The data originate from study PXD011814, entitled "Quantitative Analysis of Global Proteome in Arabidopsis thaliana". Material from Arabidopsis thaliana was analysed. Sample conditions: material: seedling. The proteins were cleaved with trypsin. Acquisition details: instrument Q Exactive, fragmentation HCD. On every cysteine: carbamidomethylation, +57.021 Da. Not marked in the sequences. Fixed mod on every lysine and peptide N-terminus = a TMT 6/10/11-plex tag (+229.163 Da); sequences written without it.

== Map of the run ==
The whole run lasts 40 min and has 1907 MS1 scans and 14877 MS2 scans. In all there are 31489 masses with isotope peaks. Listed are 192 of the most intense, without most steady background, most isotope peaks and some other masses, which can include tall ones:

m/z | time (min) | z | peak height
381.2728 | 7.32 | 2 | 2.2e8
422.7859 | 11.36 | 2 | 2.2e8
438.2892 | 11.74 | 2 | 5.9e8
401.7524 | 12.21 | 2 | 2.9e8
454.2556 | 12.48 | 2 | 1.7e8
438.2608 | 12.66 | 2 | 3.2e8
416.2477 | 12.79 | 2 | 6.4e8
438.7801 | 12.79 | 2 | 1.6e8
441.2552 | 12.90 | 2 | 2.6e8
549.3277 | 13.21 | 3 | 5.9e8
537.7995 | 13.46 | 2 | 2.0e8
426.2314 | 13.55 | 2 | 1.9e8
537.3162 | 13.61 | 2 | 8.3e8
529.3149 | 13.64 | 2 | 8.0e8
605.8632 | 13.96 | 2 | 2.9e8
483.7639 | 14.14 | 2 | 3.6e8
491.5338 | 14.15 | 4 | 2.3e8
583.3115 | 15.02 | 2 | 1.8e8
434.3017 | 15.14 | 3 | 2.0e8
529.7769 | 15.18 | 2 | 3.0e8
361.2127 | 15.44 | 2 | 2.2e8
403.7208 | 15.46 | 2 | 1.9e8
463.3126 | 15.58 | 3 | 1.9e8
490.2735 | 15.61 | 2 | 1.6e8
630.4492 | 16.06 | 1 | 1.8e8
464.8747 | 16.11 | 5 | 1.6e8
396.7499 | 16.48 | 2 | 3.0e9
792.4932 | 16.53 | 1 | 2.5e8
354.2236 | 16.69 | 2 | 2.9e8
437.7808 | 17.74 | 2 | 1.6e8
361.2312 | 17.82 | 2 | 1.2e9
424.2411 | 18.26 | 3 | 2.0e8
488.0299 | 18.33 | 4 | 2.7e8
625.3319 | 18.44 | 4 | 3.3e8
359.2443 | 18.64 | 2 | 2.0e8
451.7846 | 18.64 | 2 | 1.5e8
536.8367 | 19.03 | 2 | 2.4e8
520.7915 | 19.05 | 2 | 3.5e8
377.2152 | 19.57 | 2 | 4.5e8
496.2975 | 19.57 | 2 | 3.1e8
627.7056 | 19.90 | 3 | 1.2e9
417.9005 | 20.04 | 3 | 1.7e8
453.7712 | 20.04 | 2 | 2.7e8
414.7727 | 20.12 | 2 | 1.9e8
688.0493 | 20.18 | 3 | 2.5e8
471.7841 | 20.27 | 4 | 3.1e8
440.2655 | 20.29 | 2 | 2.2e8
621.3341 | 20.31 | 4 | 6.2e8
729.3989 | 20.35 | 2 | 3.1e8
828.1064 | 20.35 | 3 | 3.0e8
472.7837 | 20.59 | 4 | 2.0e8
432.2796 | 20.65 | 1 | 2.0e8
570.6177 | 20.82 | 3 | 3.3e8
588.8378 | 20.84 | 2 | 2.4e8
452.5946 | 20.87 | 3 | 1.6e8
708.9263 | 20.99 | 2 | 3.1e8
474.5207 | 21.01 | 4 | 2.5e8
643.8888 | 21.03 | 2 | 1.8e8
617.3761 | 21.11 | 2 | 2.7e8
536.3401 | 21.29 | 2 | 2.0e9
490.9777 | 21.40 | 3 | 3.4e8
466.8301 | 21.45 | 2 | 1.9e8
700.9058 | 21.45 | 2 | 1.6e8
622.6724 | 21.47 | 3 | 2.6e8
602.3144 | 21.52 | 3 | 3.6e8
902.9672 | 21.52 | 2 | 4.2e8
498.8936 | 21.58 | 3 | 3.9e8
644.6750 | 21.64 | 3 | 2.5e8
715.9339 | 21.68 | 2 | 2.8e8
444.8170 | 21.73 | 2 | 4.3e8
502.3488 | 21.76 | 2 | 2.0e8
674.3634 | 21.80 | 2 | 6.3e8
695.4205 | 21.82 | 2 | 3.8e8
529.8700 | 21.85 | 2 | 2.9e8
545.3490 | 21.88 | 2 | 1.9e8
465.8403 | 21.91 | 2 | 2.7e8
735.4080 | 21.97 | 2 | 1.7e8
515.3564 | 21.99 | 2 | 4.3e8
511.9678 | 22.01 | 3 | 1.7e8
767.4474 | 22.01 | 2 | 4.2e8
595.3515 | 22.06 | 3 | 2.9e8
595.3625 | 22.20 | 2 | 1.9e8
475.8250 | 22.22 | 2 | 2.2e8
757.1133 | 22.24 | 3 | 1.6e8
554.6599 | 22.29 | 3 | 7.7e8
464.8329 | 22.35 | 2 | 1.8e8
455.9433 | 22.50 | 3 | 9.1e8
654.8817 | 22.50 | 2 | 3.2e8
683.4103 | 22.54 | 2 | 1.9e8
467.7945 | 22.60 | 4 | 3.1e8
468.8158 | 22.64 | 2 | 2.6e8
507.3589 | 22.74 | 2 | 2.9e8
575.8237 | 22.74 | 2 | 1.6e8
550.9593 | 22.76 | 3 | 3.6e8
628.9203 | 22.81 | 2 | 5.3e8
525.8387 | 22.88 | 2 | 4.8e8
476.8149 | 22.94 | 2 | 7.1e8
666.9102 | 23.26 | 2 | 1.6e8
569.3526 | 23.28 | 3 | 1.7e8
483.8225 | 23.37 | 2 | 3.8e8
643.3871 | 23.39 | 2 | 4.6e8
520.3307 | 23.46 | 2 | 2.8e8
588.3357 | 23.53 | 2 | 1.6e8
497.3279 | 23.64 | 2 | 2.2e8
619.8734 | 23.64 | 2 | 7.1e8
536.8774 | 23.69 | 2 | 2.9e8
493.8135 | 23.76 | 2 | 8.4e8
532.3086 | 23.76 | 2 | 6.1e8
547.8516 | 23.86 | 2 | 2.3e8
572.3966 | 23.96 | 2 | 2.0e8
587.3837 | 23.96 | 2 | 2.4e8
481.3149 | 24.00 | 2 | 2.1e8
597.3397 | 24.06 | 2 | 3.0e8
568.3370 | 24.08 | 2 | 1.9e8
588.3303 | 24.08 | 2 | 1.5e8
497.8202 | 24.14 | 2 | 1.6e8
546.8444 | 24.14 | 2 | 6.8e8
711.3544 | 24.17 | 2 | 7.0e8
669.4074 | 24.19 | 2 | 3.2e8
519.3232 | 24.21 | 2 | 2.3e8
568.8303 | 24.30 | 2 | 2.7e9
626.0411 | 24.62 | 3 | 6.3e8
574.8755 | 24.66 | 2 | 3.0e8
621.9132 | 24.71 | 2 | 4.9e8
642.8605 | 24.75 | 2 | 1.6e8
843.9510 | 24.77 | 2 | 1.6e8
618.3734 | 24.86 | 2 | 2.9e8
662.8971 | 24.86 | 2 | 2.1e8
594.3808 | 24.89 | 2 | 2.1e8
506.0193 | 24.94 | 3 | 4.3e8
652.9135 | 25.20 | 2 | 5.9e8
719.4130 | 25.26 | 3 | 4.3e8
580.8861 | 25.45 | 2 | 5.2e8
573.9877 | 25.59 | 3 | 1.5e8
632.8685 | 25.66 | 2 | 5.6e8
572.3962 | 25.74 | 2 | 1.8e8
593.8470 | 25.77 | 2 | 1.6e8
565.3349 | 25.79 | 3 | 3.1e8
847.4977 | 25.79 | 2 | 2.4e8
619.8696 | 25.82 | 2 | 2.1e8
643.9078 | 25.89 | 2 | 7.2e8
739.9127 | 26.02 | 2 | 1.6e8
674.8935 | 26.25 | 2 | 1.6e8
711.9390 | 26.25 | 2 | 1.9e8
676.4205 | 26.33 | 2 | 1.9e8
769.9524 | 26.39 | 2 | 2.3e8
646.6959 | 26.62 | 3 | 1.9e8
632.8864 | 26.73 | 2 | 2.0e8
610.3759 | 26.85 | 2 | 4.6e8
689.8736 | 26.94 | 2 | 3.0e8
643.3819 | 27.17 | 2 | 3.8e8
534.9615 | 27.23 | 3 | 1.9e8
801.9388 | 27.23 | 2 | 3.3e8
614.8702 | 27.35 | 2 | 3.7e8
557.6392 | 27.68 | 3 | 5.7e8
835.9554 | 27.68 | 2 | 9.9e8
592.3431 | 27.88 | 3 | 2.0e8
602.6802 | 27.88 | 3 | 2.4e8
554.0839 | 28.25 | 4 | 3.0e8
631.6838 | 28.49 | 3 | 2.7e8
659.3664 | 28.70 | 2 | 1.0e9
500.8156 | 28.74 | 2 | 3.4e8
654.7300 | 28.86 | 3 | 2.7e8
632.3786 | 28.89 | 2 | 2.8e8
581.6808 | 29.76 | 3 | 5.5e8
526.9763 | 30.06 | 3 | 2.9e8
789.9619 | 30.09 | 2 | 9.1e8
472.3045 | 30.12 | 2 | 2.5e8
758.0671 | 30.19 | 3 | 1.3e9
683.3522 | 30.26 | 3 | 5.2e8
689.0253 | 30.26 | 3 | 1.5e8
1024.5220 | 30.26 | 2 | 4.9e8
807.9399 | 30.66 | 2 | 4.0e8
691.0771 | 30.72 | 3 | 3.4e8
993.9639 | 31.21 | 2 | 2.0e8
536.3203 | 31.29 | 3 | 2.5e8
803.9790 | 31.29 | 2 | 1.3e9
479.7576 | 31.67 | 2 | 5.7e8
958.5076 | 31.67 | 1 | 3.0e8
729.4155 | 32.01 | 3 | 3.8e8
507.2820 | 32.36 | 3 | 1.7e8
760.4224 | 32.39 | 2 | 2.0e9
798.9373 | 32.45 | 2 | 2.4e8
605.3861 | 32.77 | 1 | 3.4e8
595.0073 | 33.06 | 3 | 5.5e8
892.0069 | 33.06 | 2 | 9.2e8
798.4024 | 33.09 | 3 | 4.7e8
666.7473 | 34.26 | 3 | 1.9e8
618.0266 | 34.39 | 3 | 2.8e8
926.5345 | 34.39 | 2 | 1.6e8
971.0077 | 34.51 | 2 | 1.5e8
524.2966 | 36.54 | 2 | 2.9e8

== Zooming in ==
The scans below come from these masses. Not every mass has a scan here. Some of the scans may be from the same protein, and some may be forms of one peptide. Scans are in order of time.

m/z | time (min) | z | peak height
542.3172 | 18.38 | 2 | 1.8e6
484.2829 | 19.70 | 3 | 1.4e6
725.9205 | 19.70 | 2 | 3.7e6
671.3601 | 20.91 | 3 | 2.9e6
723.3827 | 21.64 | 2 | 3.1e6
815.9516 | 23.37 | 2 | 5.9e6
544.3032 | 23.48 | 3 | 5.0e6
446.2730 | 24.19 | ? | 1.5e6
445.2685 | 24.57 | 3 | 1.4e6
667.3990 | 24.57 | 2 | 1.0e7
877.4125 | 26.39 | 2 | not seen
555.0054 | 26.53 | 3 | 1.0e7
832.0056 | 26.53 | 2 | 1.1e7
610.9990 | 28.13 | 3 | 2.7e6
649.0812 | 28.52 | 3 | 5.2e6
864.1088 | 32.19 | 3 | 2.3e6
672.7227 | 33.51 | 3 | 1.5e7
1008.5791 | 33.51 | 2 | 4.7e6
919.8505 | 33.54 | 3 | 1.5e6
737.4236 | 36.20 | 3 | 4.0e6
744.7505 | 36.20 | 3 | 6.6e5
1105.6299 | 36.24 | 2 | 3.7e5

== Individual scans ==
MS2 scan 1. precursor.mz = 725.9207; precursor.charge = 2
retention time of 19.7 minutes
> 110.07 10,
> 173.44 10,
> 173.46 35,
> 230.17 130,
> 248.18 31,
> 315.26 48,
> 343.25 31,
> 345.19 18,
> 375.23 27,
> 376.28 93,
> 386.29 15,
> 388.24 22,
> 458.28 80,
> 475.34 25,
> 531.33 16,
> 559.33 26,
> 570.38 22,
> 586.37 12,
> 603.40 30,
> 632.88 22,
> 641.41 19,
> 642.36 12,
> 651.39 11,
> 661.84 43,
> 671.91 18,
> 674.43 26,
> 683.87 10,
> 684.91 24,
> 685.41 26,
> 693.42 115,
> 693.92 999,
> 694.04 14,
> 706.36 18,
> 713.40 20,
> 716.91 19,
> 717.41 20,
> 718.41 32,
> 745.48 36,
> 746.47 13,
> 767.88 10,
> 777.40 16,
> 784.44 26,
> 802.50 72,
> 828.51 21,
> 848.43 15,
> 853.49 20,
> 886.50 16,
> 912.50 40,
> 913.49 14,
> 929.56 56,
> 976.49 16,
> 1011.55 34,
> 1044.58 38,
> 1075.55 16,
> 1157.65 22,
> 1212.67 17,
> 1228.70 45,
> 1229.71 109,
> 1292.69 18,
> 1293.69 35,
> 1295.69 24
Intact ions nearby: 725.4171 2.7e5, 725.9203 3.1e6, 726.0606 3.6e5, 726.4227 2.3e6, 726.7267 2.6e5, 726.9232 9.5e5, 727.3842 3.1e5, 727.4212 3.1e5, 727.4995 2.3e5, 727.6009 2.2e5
Candidate sequences: {"LDTM(+15.99)AAQVK": "99%"}
Protein: Succinate dehydrogenase subunit 6, mitochondrial (SDH6, Q941A6)
Peak identities:
230.17	cleaved tag
315.26	a1
343.25	b1
376.28	y1
458.28	b2
475.34	y2
531.33	a3
559.33	b3
586.37	y3-NH3
603.40	y3
642.36	b4-CH4SO
674.43	y4
693.92	precursor-CH4SO²⁺
706.36	b4
713.40	b5-CH4SO
716.91	precursor-H2O²⁺
717.41	precursor-NH3²⁺
745.48	y5
777.40	b5
784.44	b6-CH4SO
828.51	y6-CH4SO
848.43	b6
912.50	b7-CH4SO
929.56	y7-CH4SO
976.49	b7
1044.58	y8-CH4SO
1075.55	b8

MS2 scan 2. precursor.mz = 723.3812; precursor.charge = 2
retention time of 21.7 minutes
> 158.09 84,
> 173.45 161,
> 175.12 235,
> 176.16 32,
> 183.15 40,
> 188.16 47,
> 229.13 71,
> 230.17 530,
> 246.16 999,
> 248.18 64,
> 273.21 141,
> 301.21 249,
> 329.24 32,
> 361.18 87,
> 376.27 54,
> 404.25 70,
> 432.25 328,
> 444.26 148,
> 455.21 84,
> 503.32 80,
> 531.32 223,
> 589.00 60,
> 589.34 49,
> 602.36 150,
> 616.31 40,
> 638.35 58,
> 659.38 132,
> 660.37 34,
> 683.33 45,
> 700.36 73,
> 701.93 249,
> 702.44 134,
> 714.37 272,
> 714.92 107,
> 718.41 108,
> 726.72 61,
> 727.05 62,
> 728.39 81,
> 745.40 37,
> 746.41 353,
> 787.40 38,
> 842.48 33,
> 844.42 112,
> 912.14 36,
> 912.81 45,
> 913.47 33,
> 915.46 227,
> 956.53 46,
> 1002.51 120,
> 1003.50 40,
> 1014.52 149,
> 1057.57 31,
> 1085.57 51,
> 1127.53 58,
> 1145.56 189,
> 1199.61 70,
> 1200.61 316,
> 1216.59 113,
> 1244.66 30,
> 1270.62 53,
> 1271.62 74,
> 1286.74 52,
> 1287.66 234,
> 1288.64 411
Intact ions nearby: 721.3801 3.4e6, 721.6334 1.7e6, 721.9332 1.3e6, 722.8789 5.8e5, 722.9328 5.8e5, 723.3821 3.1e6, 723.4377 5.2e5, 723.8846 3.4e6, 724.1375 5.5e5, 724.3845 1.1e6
Candidate sequences: {"AMVAGSPLEDAR": "99%"}
Protein: SH3 domain-containing protein 3 (SH3P3, Q8L7W0)
Peak identities:
158.09	y1-NH3
175.12	y1
229.13	y2-NH3
230.17	cleaved tag
246.16	y2
273.21	a1
301.21	b1
361.18	y3
404.25	a2
432.25	b2
455.21	int PLED
503.32	a3
531.32	b3
602.36	b4
659.38	b5
683.33	y6-NH3
700.36	y6
718.41	a6
728.39	b6-H2O
746.41	b6
787.40	y7
844.42	y8
915.46	y9
1014.52	y10
1085.57	b9
1145.56	y11
1200.61	b10

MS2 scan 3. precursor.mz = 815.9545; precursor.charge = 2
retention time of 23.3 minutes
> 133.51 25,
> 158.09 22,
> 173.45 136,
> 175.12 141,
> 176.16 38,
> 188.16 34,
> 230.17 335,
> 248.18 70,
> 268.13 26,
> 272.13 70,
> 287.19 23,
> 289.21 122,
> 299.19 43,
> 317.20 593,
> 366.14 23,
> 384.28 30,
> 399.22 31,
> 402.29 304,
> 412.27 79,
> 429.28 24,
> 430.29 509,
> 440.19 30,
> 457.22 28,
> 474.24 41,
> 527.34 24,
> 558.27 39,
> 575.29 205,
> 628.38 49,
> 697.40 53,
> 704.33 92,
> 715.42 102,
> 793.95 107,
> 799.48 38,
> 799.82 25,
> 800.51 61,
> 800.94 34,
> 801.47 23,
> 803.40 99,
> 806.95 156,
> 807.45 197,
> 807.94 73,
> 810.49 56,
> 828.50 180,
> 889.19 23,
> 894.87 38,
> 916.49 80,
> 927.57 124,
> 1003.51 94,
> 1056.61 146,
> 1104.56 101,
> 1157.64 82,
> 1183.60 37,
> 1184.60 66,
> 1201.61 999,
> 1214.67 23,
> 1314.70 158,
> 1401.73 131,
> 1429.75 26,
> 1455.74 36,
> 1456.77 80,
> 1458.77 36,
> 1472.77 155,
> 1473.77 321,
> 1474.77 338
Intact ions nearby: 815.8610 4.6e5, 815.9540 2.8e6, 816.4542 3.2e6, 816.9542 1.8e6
Candidate sequences: {"SLPTSLVETGQNR": "99%"}
Protein: Arginase 2, chloroplastic/mitochondrial (ARGAH2, Q9ZPF5)
Peak identities:
158.09	y1-NH3
175.12	y1
230.17	cleaved tag
272.13	y2-NH3
289.21	a1
317.20	b1
399.22	int LPTS
402.29	a2
412.27	b2-H2O
430.29	b2
457.22	y4-NH3
474.24	y4
527.34	b3
558.27	y5-NH3
575.29	y5
628.38	b4
697.40	b5-H2O
704.33	y6
715.42	b5
800.51	a6
803.40	y7
806.95	precursor-H2O²⁺
807.45	precursor-NH3²⁺
810.49	b6-H2O
828.50	b6
916.49	y8
927.57	b7
1003.51	y9
1056.61	b8
1104.56	y10
1183.60	y11-H2O
1184.60	y11-NH3
1201.61	y11
1214.67	b10
1314.70	y12
1456.77	b12

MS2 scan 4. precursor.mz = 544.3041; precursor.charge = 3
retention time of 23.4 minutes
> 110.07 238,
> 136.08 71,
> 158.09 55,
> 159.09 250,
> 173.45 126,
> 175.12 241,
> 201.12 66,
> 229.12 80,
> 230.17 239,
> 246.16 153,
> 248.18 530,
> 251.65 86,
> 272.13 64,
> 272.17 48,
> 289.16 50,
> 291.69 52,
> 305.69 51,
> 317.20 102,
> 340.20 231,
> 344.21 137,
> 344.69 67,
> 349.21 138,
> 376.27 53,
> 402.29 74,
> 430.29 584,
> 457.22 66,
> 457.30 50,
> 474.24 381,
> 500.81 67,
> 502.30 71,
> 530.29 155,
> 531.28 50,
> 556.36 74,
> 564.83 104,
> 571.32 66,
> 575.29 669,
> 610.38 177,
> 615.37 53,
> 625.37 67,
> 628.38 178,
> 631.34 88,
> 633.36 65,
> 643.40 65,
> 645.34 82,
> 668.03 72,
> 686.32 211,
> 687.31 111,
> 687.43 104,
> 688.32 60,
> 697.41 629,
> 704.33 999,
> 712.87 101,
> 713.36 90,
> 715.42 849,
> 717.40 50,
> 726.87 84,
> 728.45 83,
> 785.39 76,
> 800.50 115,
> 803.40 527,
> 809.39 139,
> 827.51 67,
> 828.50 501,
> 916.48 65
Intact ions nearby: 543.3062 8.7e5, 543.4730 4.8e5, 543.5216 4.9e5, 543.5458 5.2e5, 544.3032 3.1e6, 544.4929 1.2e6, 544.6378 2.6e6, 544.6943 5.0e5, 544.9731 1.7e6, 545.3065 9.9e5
The same neutral mass as scan 3, in a different charge state and at about the same time. Recurring here: that scan's b5, b6, y1, y4, y5, y6, y7 and y8.
Candidate sequences: {"SLPTSLVETGQNR": "99%"}
Protein: Arginase 2, chloroplastic/mitochondrial (ARGAH2, Q9ZPF5)
Peak identities:
158.09	y1-NH3
175.12	y1
201.12	int SL
229.12	int VE
230.17	cleaved tag
272.13	y2-NH3
289.16	y2
317.20	b1
402.29	a2
430.29	b2
457.22	y4-NH3
474.24	y4
575.29	y5
628.38	b4
686.32	y6-H2O
687.31	y6-NH3
697.41	b5-H2O
704.33	y6
715.42	b5
785.39	y7-H2O
800.50	a6
803.40	y7
828.50	b6
916.48	y8

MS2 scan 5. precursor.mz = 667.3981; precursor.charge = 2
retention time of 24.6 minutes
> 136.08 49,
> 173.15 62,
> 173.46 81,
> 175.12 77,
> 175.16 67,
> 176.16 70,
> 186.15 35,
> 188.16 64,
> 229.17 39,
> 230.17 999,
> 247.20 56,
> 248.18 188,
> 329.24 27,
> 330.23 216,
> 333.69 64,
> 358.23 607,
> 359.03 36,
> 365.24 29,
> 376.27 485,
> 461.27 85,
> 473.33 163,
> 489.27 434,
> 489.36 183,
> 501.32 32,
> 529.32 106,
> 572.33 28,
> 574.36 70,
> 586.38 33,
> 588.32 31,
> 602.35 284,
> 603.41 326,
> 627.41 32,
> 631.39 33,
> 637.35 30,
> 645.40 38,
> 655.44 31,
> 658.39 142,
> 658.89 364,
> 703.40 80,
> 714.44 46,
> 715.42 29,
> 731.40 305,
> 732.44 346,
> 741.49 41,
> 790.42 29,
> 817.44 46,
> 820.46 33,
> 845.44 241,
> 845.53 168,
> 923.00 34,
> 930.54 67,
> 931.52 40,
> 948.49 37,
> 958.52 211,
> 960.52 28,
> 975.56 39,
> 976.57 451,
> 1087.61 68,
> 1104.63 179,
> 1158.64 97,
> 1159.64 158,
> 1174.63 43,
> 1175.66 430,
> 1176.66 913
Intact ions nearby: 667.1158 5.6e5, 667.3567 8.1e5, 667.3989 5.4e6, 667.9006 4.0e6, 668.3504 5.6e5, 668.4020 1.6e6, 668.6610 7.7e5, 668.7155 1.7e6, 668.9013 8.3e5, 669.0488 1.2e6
Candidate sequences: {"QMLENLK": "99%"}
Protein: Arginase 2, chloroplastic/mitochondrial (ARGAH2, Q9ZPF5)
Peak identities:
230.17	cleaved tag
330.23	a1
358.23	b1
376.27	y1
461.27	a2
489.27	b2
489.36	y2
574.36	a3
586.38	y3-NH3
602.35	b3
603.41	y3
658.39	precursor-H2O²⁺
658.89	precursor-NH3²⁺
703.40	a4
714.44	y4-H2O
715.42	y4-NH3
731.40	b4
732.44	y4
817.44	a5
845.44	b5
845.53	y5
958.52	b6
976.57	y6

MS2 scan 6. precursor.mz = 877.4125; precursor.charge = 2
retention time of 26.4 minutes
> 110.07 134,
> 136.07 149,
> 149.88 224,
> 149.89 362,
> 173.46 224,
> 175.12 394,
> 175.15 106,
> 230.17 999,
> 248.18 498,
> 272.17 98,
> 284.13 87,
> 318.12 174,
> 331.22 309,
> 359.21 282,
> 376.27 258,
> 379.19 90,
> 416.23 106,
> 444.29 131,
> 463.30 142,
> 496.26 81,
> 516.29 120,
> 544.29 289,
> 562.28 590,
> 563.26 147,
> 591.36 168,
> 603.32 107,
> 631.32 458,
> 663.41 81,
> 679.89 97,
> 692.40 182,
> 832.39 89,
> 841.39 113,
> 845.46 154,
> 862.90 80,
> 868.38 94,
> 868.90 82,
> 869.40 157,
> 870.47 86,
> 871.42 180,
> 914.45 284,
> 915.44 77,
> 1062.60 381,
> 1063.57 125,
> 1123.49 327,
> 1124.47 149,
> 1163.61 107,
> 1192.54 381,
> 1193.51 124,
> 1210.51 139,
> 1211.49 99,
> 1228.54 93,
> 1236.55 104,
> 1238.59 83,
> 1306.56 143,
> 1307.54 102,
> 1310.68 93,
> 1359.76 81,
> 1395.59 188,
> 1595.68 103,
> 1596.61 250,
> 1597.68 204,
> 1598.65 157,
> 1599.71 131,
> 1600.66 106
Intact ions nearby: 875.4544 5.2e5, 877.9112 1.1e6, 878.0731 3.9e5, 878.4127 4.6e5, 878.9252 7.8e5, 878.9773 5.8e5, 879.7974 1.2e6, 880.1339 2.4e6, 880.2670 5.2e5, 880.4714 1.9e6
Candidate sequences: {"EGQSPWYDNLCR": "99%"}
Protein: Transaldolase (AN1_LOCUS22108, A0A654G0W2)
Peak identities:
136.07	immonium Y
175.12	y1
230.17	cleaved tag
318.12	y2-NH3
331.22	a1
359.21	b1
416.23	b2
516.29	a3
544.29	b3
562.28	y4
631.32	b4
868.90	precursor-NH3²⁺
869.40	precursor-NH3²⁺ M+1
914.45	b6
1123.49	y8
1192.54	b8
1193.51	y9-NH3
1210.51	y9
1306.56	b9
1395.59	y11

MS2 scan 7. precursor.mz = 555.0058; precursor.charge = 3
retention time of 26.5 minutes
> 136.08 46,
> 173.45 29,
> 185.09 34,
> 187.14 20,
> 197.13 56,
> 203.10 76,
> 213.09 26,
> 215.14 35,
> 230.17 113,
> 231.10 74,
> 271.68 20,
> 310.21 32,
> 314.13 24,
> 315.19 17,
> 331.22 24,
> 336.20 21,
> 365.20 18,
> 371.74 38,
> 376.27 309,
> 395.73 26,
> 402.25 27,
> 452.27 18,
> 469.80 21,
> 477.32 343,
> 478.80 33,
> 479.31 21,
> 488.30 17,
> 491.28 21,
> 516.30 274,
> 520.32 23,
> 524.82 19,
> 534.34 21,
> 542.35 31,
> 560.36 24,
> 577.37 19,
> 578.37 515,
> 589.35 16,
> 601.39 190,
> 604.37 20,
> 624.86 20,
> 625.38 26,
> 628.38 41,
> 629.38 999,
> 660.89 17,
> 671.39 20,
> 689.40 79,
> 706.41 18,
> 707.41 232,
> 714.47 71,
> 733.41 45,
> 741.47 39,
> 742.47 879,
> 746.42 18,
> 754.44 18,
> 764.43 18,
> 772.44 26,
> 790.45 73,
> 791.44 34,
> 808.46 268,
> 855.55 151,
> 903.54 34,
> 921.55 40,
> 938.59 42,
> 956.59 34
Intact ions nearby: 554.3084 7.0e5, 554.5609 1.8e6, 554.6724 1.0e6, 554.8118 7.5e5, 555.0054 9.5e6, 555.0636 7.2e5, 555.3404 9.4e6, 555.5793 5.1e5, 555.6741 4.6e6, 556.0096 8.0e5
Candidate sequences: {"TAGGLLLTETTK": "99%"}
Protein: 20 kDa chaperonin, chloroplastic (CPN20, O65282)
Peak identities:
185.09	int TT-H2O
187.14	int LT-CO
197.13	int LT-H2O
203.10	int TT
213.09	int TE-H2O
215.14	int LT
230.17	cleaved tag
231.10	int TE
331.22	b1
376.27	y1
395.73	y5-H2O²⁺
402.25	b2
452.27	y6-H2O²⁺
477.32	y2
488.30	a4
516.30	b4
560.36	y3-H2O
578.37	y3
601.39	a5
629.38	b5
689.40	y4-H2O
707.41	y4
714.47	a6
742.47	b6
790.45	y5-H2O
808.46	y5
855.55	b7
903.54	y6-H2O
921.55	y6
938.59	b8-H2O
956.59	b8

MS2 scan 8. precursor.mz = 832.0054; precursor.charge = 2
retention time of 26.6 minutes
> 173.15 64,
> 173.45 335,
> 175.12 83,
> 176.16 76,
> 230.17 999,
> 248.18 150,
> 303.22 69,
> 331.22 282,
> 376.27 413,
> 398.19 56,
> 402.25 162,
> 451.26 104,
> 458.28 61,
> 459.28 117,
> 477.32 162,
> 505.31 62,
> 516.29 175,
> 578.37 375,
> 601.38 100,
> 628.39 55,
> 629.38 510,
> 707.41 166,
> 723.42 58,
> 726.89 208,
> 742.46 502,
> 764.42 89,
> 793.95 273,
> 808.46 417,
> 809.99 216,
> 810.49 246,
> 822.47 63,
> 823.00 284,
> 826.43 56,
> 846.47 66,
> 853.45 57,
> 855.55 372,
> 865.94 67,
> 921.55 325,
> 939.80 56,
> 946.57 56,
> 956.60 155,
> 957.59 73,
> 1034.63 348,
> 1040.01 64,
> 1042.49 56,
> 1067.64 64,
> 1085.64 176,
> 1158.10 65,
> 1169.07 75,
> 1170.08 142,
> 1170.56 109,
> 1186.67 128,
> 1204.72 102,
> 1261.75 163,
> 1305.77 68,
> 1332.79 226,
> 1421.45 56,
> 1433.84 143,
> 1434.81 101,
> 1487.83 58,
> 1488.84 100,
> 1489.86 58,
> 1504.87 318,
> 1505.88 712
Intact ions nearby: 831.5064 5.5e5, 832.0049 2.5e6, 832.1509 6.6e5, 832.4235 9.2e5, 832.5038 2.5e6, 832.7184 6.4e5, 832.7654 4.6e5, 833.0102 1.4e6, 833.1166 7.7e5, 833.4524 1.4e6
The same neutral mass as scan 7, in a different charge state and at about the same time. The peaks in common include that scan's b7, b8, y1, y2, y3, y4, y5 and y6.
Candidate sequences: {"TAGGLLLTETTK": "99%"}
Protein: 20 kDa chaperonin, chloroplastic (CPN20, O65282)
Peak identities:
230.17	cleaved tag
303.22	a1
331.22	b1
376.27	y1
402.25	b2
459.28	b3
477.32	y2
516.29	b4
578.37	y3
601.38	a5
629.38	b5
707.41	y4
742.46	b6
808.46	y5
823.00	precursor-H2O²⁺
855.55	b7
921.55	y6
956.60	b8
1034.63	y7
1067.64	b9-H2O
1085.64	b9
1186.67	b10
1204.72	y9
1261.75	y10
1332.79	y11

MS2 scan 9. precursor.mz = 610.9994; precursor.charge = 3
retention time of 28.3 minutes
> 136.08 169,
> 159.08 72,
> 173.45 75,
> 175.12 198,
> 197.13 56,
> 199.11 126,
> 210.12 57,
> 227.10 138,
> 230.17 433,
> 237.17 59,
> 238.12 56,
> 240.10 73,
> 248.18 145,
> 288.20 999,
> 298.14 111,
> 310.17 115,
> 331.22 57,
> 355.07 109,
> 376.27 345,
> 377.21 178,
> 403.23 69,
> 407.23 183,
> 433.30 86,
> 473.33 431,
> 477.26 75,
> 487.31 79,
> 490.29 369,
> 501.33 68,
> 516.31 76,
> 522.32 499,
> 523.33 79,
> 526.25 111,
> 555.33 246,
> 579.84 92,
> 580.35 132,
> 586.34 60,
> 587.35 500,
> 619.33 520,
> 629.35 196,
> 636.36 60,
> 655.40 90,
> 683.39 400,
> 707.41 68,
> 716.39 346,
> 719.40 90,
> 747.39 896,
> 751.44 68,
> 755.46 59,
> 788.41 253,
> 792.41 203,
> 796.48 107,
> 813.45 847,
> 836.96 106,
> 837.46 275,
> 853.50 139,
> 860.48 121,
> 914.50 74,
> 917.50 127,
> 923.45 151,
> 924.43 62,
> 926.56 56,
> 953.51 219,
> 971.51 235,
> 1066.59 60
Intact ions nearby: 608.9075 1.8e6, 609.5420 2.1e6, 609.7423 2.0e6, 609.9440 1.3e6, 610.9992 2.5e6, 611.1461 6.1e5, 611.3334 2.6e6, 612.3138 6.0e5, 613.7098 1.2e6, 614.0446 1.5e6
Candidate sequences: {"M(+15.99)LEQIGTPEALDLR": "99%"}
Protein: Transaldolase (AN1_LOCUS22108, A0A654G0W2)
Peak identities:
159.08	int GT
175.12	y1
199.11	int TP
227.10	int PE
230.17	cleaved tag
288.20	y2
298.14	int PEA
377.21	b1
403.23	y3
407.23	y7²⁺
477.26	y9-H2O²⁺
490.29	b2
516.31	y4
526.25	int PEALD
555.33	b3-CH4SO
587.35	y5
619.33	b3
683.39	b4-CH4SO
716.39	y6
719.40	a4
747.39	b4
796.48	b5-CH4SO
813.45	y7
853.50	b6-CH4SO
860.48	b5
914.50	y8
917.50	b6
953.51	y9-H2O
971.51	y9
1066.59	y10-H2O

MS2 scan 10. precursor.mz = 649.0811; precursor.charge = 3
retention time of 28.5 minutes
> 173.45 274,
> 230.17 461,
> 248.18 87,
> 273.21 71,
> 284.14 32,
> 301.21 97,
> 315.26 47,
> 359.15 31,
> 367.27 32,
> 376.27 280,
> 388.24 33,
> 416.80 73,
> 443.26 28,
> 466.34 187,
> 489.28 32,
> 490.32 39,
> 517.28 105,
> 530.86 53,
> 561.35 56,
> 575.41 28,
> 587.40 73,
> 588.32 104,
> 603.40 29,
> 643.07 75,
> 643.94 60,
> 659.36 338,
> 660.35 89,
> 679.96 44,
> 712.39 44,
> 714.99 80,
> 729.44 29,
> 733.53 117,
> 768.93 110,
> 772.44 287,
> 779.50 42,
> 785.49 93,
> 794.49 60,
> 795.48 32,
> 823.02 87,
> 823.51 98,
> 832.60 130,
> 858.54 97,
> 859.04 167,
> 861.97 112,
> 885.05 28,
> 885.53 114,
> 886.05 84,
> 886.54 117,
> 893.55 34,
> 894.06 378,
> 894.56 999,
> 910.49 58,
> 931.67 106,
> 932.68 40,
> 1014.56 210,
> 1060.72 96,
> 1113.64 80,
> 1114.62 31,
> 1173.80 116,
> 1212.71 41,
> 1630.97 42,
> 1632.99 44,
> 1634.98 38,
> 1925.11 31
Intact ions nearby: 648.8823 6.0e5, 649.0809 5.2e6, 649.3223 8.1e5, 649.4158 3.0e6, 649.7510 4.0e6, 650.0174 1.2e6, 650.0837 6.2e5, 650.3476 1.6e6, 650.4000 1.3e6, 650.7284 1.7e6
Candidate sequences: {"ASEAAILEVVKK": "99%"}
Protein: Phosphatase IMPL1, chloroplastic (IMPL1, Q94F00)
Peak identities:
230.17	cleaved tag
273.21	a1
301.21	b1
359.15	int SEAA
367.27	y2²⁺
376.27	y1
388.24	b2
416.80	y3²⁺
466.34	y4²⁺
489.28	a3
517.28	b3
530.86	y5²⁺
587.40	y6²⁺
588.32	b4
643.07	precursor-H2O³⁺
643.94	y7²⁺
659.36	b5
714.99	y9²⁺
733.53	y2
772.44	b6
779.50	y10²⁺
785.49	b11²⁺
823.02	y11²⁺
832.60	y3
885.53	b7
886.54	b7 M+1
931.67	y4
1014.56	b8
1060.72	y5
1113.64	b9
1173.80	y6
1212.71	b10

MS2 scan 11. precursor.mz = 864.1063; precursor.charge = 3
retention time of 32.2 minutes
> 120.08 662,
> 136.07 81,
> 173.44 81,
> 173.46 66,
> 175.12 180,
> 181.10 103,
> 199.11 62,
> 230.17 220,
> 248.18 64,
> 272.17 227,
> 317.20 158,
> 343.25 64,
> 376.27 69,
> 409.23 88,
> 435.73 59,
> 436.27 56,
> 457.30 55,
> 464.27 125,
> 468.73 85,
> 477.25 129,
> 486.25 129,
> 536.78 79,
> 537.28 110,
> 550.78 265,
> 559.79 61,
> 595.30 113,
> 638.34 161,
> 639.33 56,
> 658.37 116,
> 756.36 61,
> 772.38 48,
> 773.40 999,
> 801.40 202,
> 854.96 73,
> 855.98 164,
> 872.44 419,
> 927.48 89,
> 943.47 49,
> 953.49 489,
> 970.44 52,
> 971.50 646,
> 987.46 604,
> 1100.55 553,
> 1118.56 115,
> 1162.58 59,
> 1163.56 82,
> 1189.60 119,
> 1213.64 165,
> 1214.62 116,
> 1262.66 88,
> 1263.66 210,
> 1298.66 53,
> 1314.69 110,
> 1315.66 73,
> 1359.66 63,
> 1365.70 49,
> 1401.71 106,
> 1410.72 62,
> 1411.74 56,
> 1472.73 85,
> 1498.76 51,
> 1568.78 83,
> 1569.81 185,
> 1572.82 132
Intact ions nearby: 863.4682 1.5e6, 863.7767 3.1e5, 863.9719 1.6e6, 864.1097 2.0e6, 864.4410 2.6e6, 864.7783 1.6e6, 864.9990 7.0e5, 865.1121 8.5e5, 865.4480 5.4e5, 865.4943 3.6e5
Candidate sequences: {"INSNDPTFASTILDAYTQHPR": "99%"}
Protein: 3-hydroxyisobutyryl-CoA hydrolase 1 (CHY1, Q9LKJ1)
Peak identities:
120.08	immonium F
136.07	immonium Y
175.12	y1
181.10	int PT-H2O
199.11	int PT
230.17	cleaved tag
272.17	y2
343.25	b1
409.23	y3
457.30	b2
537.28	y4
550.78	y9²⁺
638.34	y5
658.37	b4
756.36	b5-NH3
773.40	b5
801.40	y6
872.44	y7
953.49	b7-H2O
970.44	y8-NH3
971.50	b7
987.46	y8
1100.55	y9
1118.56	b8
1189.60	b9
1213.64	y10
1314.69	y11
1359.66	b11-H2O
1401.71	y12
1472.73	y13

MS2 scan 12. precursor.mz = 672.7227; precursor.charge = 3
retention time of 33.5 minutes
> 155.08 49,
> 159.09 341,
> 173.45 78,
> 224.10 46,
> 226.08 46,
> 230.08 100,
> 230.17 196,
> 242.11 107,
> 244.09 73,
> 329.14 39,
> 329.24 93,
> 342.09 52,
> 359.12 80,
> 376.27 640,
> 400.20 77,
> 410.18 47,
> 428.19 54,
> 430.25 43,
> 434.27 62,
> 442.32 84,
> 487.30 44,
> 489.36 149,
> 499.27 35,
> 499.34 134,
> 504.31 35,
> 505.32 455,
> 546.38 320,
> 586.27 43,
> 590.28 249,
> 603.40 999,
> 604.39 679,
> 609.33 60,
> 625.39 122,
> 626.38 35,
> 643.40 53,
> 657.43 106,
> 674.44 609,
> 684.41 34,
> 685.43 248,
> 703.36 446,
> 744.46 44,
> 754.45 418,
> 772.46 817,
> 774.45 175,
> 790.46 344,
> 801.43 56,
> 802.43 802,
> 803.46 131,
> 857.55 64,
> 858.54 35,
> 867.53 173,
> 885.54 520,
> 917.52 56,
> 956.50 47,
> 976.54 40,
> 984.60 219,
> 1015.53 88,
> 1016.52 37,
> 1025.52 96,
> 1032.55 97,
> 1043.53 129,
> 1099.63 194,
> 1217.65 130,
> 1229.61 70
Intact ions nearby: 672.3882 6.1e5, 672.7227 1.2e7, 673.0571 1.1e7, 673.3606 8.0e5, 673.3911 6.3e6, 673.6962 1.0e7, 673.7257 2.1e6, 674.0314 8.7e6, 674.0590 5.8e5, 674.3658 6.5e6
Candidate sequences: {"VLGWSIVDNEAGGLK": "99%"}
Protein: Probable pterin-4-alpha-carbinolamine dehydratase, chloroplastic (ATP1, Q9LU63)
Peak identities:
159.09	immonium W
226.08	int NE-H2O
230.08	int DN
230.17	cleaved tag
244.09	int NE
329.14	int VDN
329.24	b1
359.12	int DNE
376.27	y1
442.32	b2
489.36	y2
499.34	b3
546.38	y3
603.40	y4
657.43	a4
674.44	y5
685.43	b4
744.46	a5
754.45	b5-H2O
772.46	b5
867.53	b6-H2O
885.54	b6
917.52	y7
984.60	b7
1015.53	y8-NH3
1032.55	y8
1099.63	b8
Further peaks fit a co-eluting peptide: AECLVPGSWWVEK [z=3] - b2 430.25, y2 505.32, b3 590.28, b4 703.36, y4 790.46, b5 802.43, b7 956.50, b8 1043.53, y8 1217.65, b9 1229.61

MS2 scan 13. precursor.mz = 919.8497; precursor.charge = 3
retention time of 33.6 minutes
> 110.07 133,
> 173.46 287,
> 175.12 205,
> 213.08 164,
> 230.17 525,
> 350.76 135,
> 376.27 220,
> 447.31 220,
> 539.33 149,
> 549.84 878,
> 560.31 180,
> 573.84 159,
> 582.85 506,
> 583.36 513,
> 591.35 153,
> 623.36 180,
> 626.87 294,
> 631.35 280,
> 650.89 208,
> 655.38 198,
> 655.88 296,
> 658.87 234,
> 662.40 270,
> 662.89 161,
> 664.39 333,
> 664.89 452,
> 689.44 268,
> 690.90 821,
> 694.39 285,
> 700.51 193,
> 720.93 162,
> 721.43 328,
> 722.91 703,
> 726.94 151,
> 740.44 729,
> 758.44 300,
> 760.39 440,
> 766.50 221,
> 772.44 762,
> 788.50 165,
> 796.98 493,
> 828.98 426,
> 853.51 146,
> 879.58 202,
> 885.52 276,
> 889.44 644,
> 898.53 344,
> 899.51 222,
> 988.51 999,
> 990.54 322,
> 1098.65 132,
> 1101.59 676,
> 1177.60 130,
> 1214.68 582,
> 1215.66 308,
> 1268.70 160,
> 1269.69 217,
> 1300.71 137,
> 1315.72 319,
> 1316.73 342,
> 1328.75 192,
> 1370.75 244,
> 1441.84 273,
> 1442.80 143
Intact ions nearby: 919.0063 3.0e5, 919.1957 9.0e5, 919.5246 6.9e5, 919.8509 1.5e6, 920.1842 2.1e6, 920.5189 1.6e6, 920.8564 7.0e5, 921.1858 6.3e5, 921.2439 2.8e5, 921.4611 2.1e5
Candidate sequences: {"LKPWDM(+15.99)AAGVLIVEEAGGAVTR": "99%"}
Protein: Phosphatase IMPL1, chloroplastic (IMPL1, Q94F00)
Peak identities:
175.12	y1
230.17	cleaved tag
350.76	b2²⁺
549.84	b5²⁺
560.31	y6
623.36	b6²⁺
631.35	y7
658.87	b7²⁺
694.39	b8²⁺
700.51	b2
722.91	b9²⁺
760.39	y8
772.44	b10²⁺
828.98	b11²⁺
885.52	b12²⁺
889.44	y9
988.51	y10
1101.59	y11
1214.68	y12
1316.73	b7
1370.75	y14

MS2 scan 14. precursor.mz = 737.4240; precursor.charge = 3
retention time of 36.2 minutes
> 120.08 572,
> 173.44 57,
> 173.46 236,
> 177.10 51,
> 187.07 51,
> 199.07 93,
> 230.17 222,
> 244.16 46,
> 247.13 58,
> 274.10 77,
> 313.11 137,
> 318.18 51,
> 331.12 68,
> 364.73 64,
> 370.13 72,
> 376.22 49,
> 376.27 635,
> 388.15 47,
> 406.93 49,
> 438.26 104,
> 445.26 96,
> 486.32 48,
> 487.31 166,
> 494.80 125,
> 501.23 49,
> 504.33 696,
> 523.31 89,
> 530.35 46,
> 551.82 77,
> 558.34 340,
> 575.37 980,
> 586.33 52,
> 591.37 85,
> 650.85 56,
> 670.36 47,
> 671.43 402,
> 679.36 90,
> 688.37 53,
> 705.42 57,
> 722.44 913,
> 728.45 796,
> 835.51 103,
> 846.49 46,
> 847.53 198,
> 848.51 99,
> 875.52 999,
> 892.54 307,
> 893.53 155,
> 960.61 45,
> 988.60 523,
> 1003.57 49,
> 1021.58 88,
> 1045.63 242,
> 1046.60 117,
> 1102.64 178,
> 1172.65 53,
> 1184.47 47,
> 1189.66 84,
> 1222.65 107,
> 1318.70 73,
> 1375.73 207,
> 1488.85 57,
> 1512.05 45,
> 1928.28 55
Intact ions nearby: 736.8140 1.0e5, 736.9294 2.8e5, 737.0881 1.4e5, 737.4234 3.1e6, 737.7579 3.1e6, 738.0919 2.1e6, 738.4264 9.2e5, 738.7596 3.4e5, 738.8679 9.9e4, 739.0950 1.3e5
Candidate sequences: {"NTLLGFLGGSEGLFAQK": "99%"}
Protein: Pyrophosphate--fructose 6-phosphate 1-phosphotransferase subunit alpha 2 (PFP-ALPHA2, Q9C9K3)
Peak identities:
120.08	immonium F
187.07	int EG
230.17	cleaved tag
244.16	y2-NH3²⁺
274.10	int GSE
318.18	int LGF
376.27	y1
438.26	y6-NH3²⁺
445.26	b2
486.32	y2-H2O
487.31	y2-NH3
504.33	y2
530.35	a3
558.34	b3
575.37	y3
671.43	b4
705.42	y4-NH3
722.44	y4
728.45	b5
835.51	y5
875.52	b6
892.54	y6
988.60	b7
1003.57	y7-H2O
1021.58	y7
1045.63	b8
1102.64	b9
1172.65	b10-NH3
1189.66	b10
1222.65	y10
1318.70	b11
1375.73	b12
1488.85	b13

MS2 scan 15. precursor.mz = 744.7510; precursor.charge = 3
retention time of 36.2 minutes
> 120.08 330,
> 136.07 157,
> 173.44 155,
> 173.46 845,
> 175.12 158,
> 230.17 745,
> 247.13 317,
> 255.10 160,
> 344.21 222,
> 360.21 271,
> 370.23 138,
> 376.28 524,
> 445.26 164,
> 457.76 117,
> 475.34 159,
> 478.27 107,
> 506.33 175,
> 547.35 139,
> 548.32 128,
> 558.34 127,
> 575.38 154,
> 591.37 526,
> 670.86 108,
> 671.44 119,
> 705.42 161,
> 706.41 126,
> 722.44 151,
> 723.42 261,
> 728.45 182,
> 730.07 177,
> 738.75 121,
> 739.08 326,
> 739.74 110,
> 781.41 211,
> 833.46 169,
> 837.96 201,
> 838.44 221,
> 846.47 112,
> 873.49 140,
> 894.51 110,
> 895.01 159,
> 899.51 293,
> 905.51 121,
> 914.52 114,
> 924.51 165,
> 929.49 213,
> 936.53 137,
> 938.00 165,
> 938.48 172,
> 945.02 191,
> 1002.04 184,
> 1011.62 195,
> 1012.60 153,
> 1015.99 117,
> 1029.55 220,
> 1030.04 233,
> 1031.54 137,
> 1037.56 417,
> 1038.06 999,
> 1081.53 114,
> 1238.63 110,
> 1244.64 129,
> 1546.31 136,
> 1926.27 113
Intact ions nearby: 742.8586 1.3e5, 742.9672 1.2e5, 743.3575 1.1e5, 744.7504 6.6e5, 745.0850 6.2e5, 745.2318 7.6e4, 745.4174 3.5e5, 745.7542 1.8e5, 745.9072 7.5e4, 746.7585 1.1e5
Candidate sequences: not identified

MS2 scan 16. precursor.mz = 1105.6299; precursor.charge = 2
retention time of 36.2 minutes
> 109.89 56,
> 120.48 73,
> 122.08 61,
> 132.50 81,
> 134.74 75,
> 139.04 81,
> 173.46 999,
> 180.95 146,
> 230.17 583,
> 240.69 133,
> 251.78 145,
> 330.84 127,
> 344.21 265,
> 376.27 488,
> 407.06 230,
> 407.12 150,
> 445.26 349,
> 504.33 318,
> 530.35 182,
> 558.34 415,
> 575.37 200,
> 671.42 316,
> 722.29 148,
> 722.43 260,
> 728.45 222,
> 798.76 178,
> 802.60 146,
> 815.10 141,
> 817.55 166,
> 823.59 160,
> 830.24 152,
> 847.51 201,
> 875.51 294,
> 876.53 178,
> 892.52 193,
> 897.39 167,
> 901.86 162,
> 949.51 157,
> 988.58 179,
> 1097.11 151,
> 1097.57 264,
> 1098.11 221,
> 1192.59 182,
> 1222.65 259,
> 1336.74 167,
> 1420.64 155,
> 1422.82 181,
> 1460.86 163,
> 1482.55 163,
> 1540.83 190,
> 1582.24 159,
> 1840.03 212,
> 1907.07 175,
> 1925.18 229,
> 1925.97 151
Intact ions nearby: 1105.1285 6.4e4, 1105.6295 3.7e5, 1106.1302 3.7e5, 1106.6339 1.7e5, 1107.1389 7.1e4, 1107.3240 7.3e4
Same neutral mass as scan 14, in a different charge state and at about the same time. Shared peaks include that scan's b4, b5, b6, y1, y2, y3, y4 and y10.
Candidate sequences: {"NTLLGFLGGSEGLFAQK": "99%"}
Protein: Pyrophosphate--fructose 6-phosphate 1-phosphotransferase subunit alpha 2 (PFP-ALPHA2, Q9C9K3)
Peak identities:
230.17	cleaved tag
344.21	b1
376.27	y1
445.26	b2
504.33	y2
530.35	a3
558.34	b3
575.37	y3
671.42	b4
722.43	y4
728.45	b5
847.51	a6
875.51	b6
1097.11	precursor-NH3²⁺
1222.65	y10

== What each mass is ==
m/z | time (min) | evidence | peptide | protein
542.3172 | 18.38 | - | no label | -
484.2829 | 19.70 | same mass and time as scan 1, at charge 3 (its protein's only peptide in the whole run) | LDTM(+15.99)AAQVK | SDH6 (rests on one peptide)
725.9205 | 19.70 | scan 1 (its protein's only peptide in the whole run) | LDTM(+15.99)AAQVK | SDH6 (rests on one peptide)
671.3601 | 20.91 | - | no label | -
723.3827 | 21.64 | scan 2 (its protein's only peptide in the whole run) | AMVAGSPLEDAR | SH3P3 (rests on one peptide)
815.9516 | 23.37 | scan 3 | SLPTSLVETGQNR | ARGAH2
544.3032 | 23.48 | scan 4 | SLPTSLVETGQNR | ARGAH2
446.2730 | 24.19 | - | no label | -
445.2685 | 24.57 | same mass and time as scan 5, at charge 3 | QMLENLK | ARGAH2
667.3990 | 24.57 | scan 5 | QMLENLK | ARGAH2
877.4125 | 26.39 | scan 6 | EGQSPWYDNLCR | Transaldolase (A0A654G0W2)
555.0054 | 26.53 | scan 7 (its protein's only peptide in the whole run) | TAGGLLLTETTK | CPN20 (rests on one peptide)
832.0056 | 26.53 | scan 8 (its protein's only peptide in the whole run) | TAGGLLLTETTK | CPN20 (rests on one peptide)
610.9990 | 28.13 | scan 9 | M(+15.99)LEQIGTPEALDLR | Transaldolase (A0A654G0W2)
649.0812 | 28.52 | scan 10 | ASEAAILEVVKK | IMPL1
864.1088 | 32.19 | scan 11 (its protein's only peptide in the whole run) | INSNDPTFASTILDAYTQHPR | CHY1 (rests on one peptide)
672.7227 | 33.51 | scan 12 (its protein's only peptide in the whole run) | VLGWSIVDNEAGGLK | ATP1 (rests on one peptide)
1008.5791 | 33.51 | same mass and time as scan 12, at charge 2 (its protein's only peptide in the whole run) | VLGWSIVDNEAGGLK | ATP1 (rests on one peptide)
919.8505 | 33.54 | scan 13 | LKPWDM(+15.99)AAGVLIVEEAGGAVTR | IMPL1
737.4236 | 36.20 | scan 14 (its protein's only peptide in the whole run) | NTLLGFLGGSEGLFAQK | PFP-ALPHA2 (rests on one peptide)
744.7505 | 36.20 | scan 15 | no label | -
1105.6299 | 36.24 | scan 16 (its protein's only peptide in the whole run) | NTLLGFLGGSEGLFAQK | PFP-ALPHA2 (rests on one peptide)

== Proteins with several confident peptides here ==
- Scans 3, 4 and 5: 2 peptides of Arginase 2, chloroplastic/mitochondrial (ARGAH2, Q9ZPF5). These scans cover residues 25-37 and 253-259 of its 344 residues.
- Scans 6 and 9: 2 peptides of Transaldolase (AN1_LOCUS22108, A0A654G0W2). These scans cover residues 84-95 and 281-294 of its 438 residues.
- Scans 10 and 13: 2 peptides of Phosphatase IMPL1, chloroplastic (IMPL1, Q94F00). These scans cover residues 127-138 and 295-316 of its 371 residues.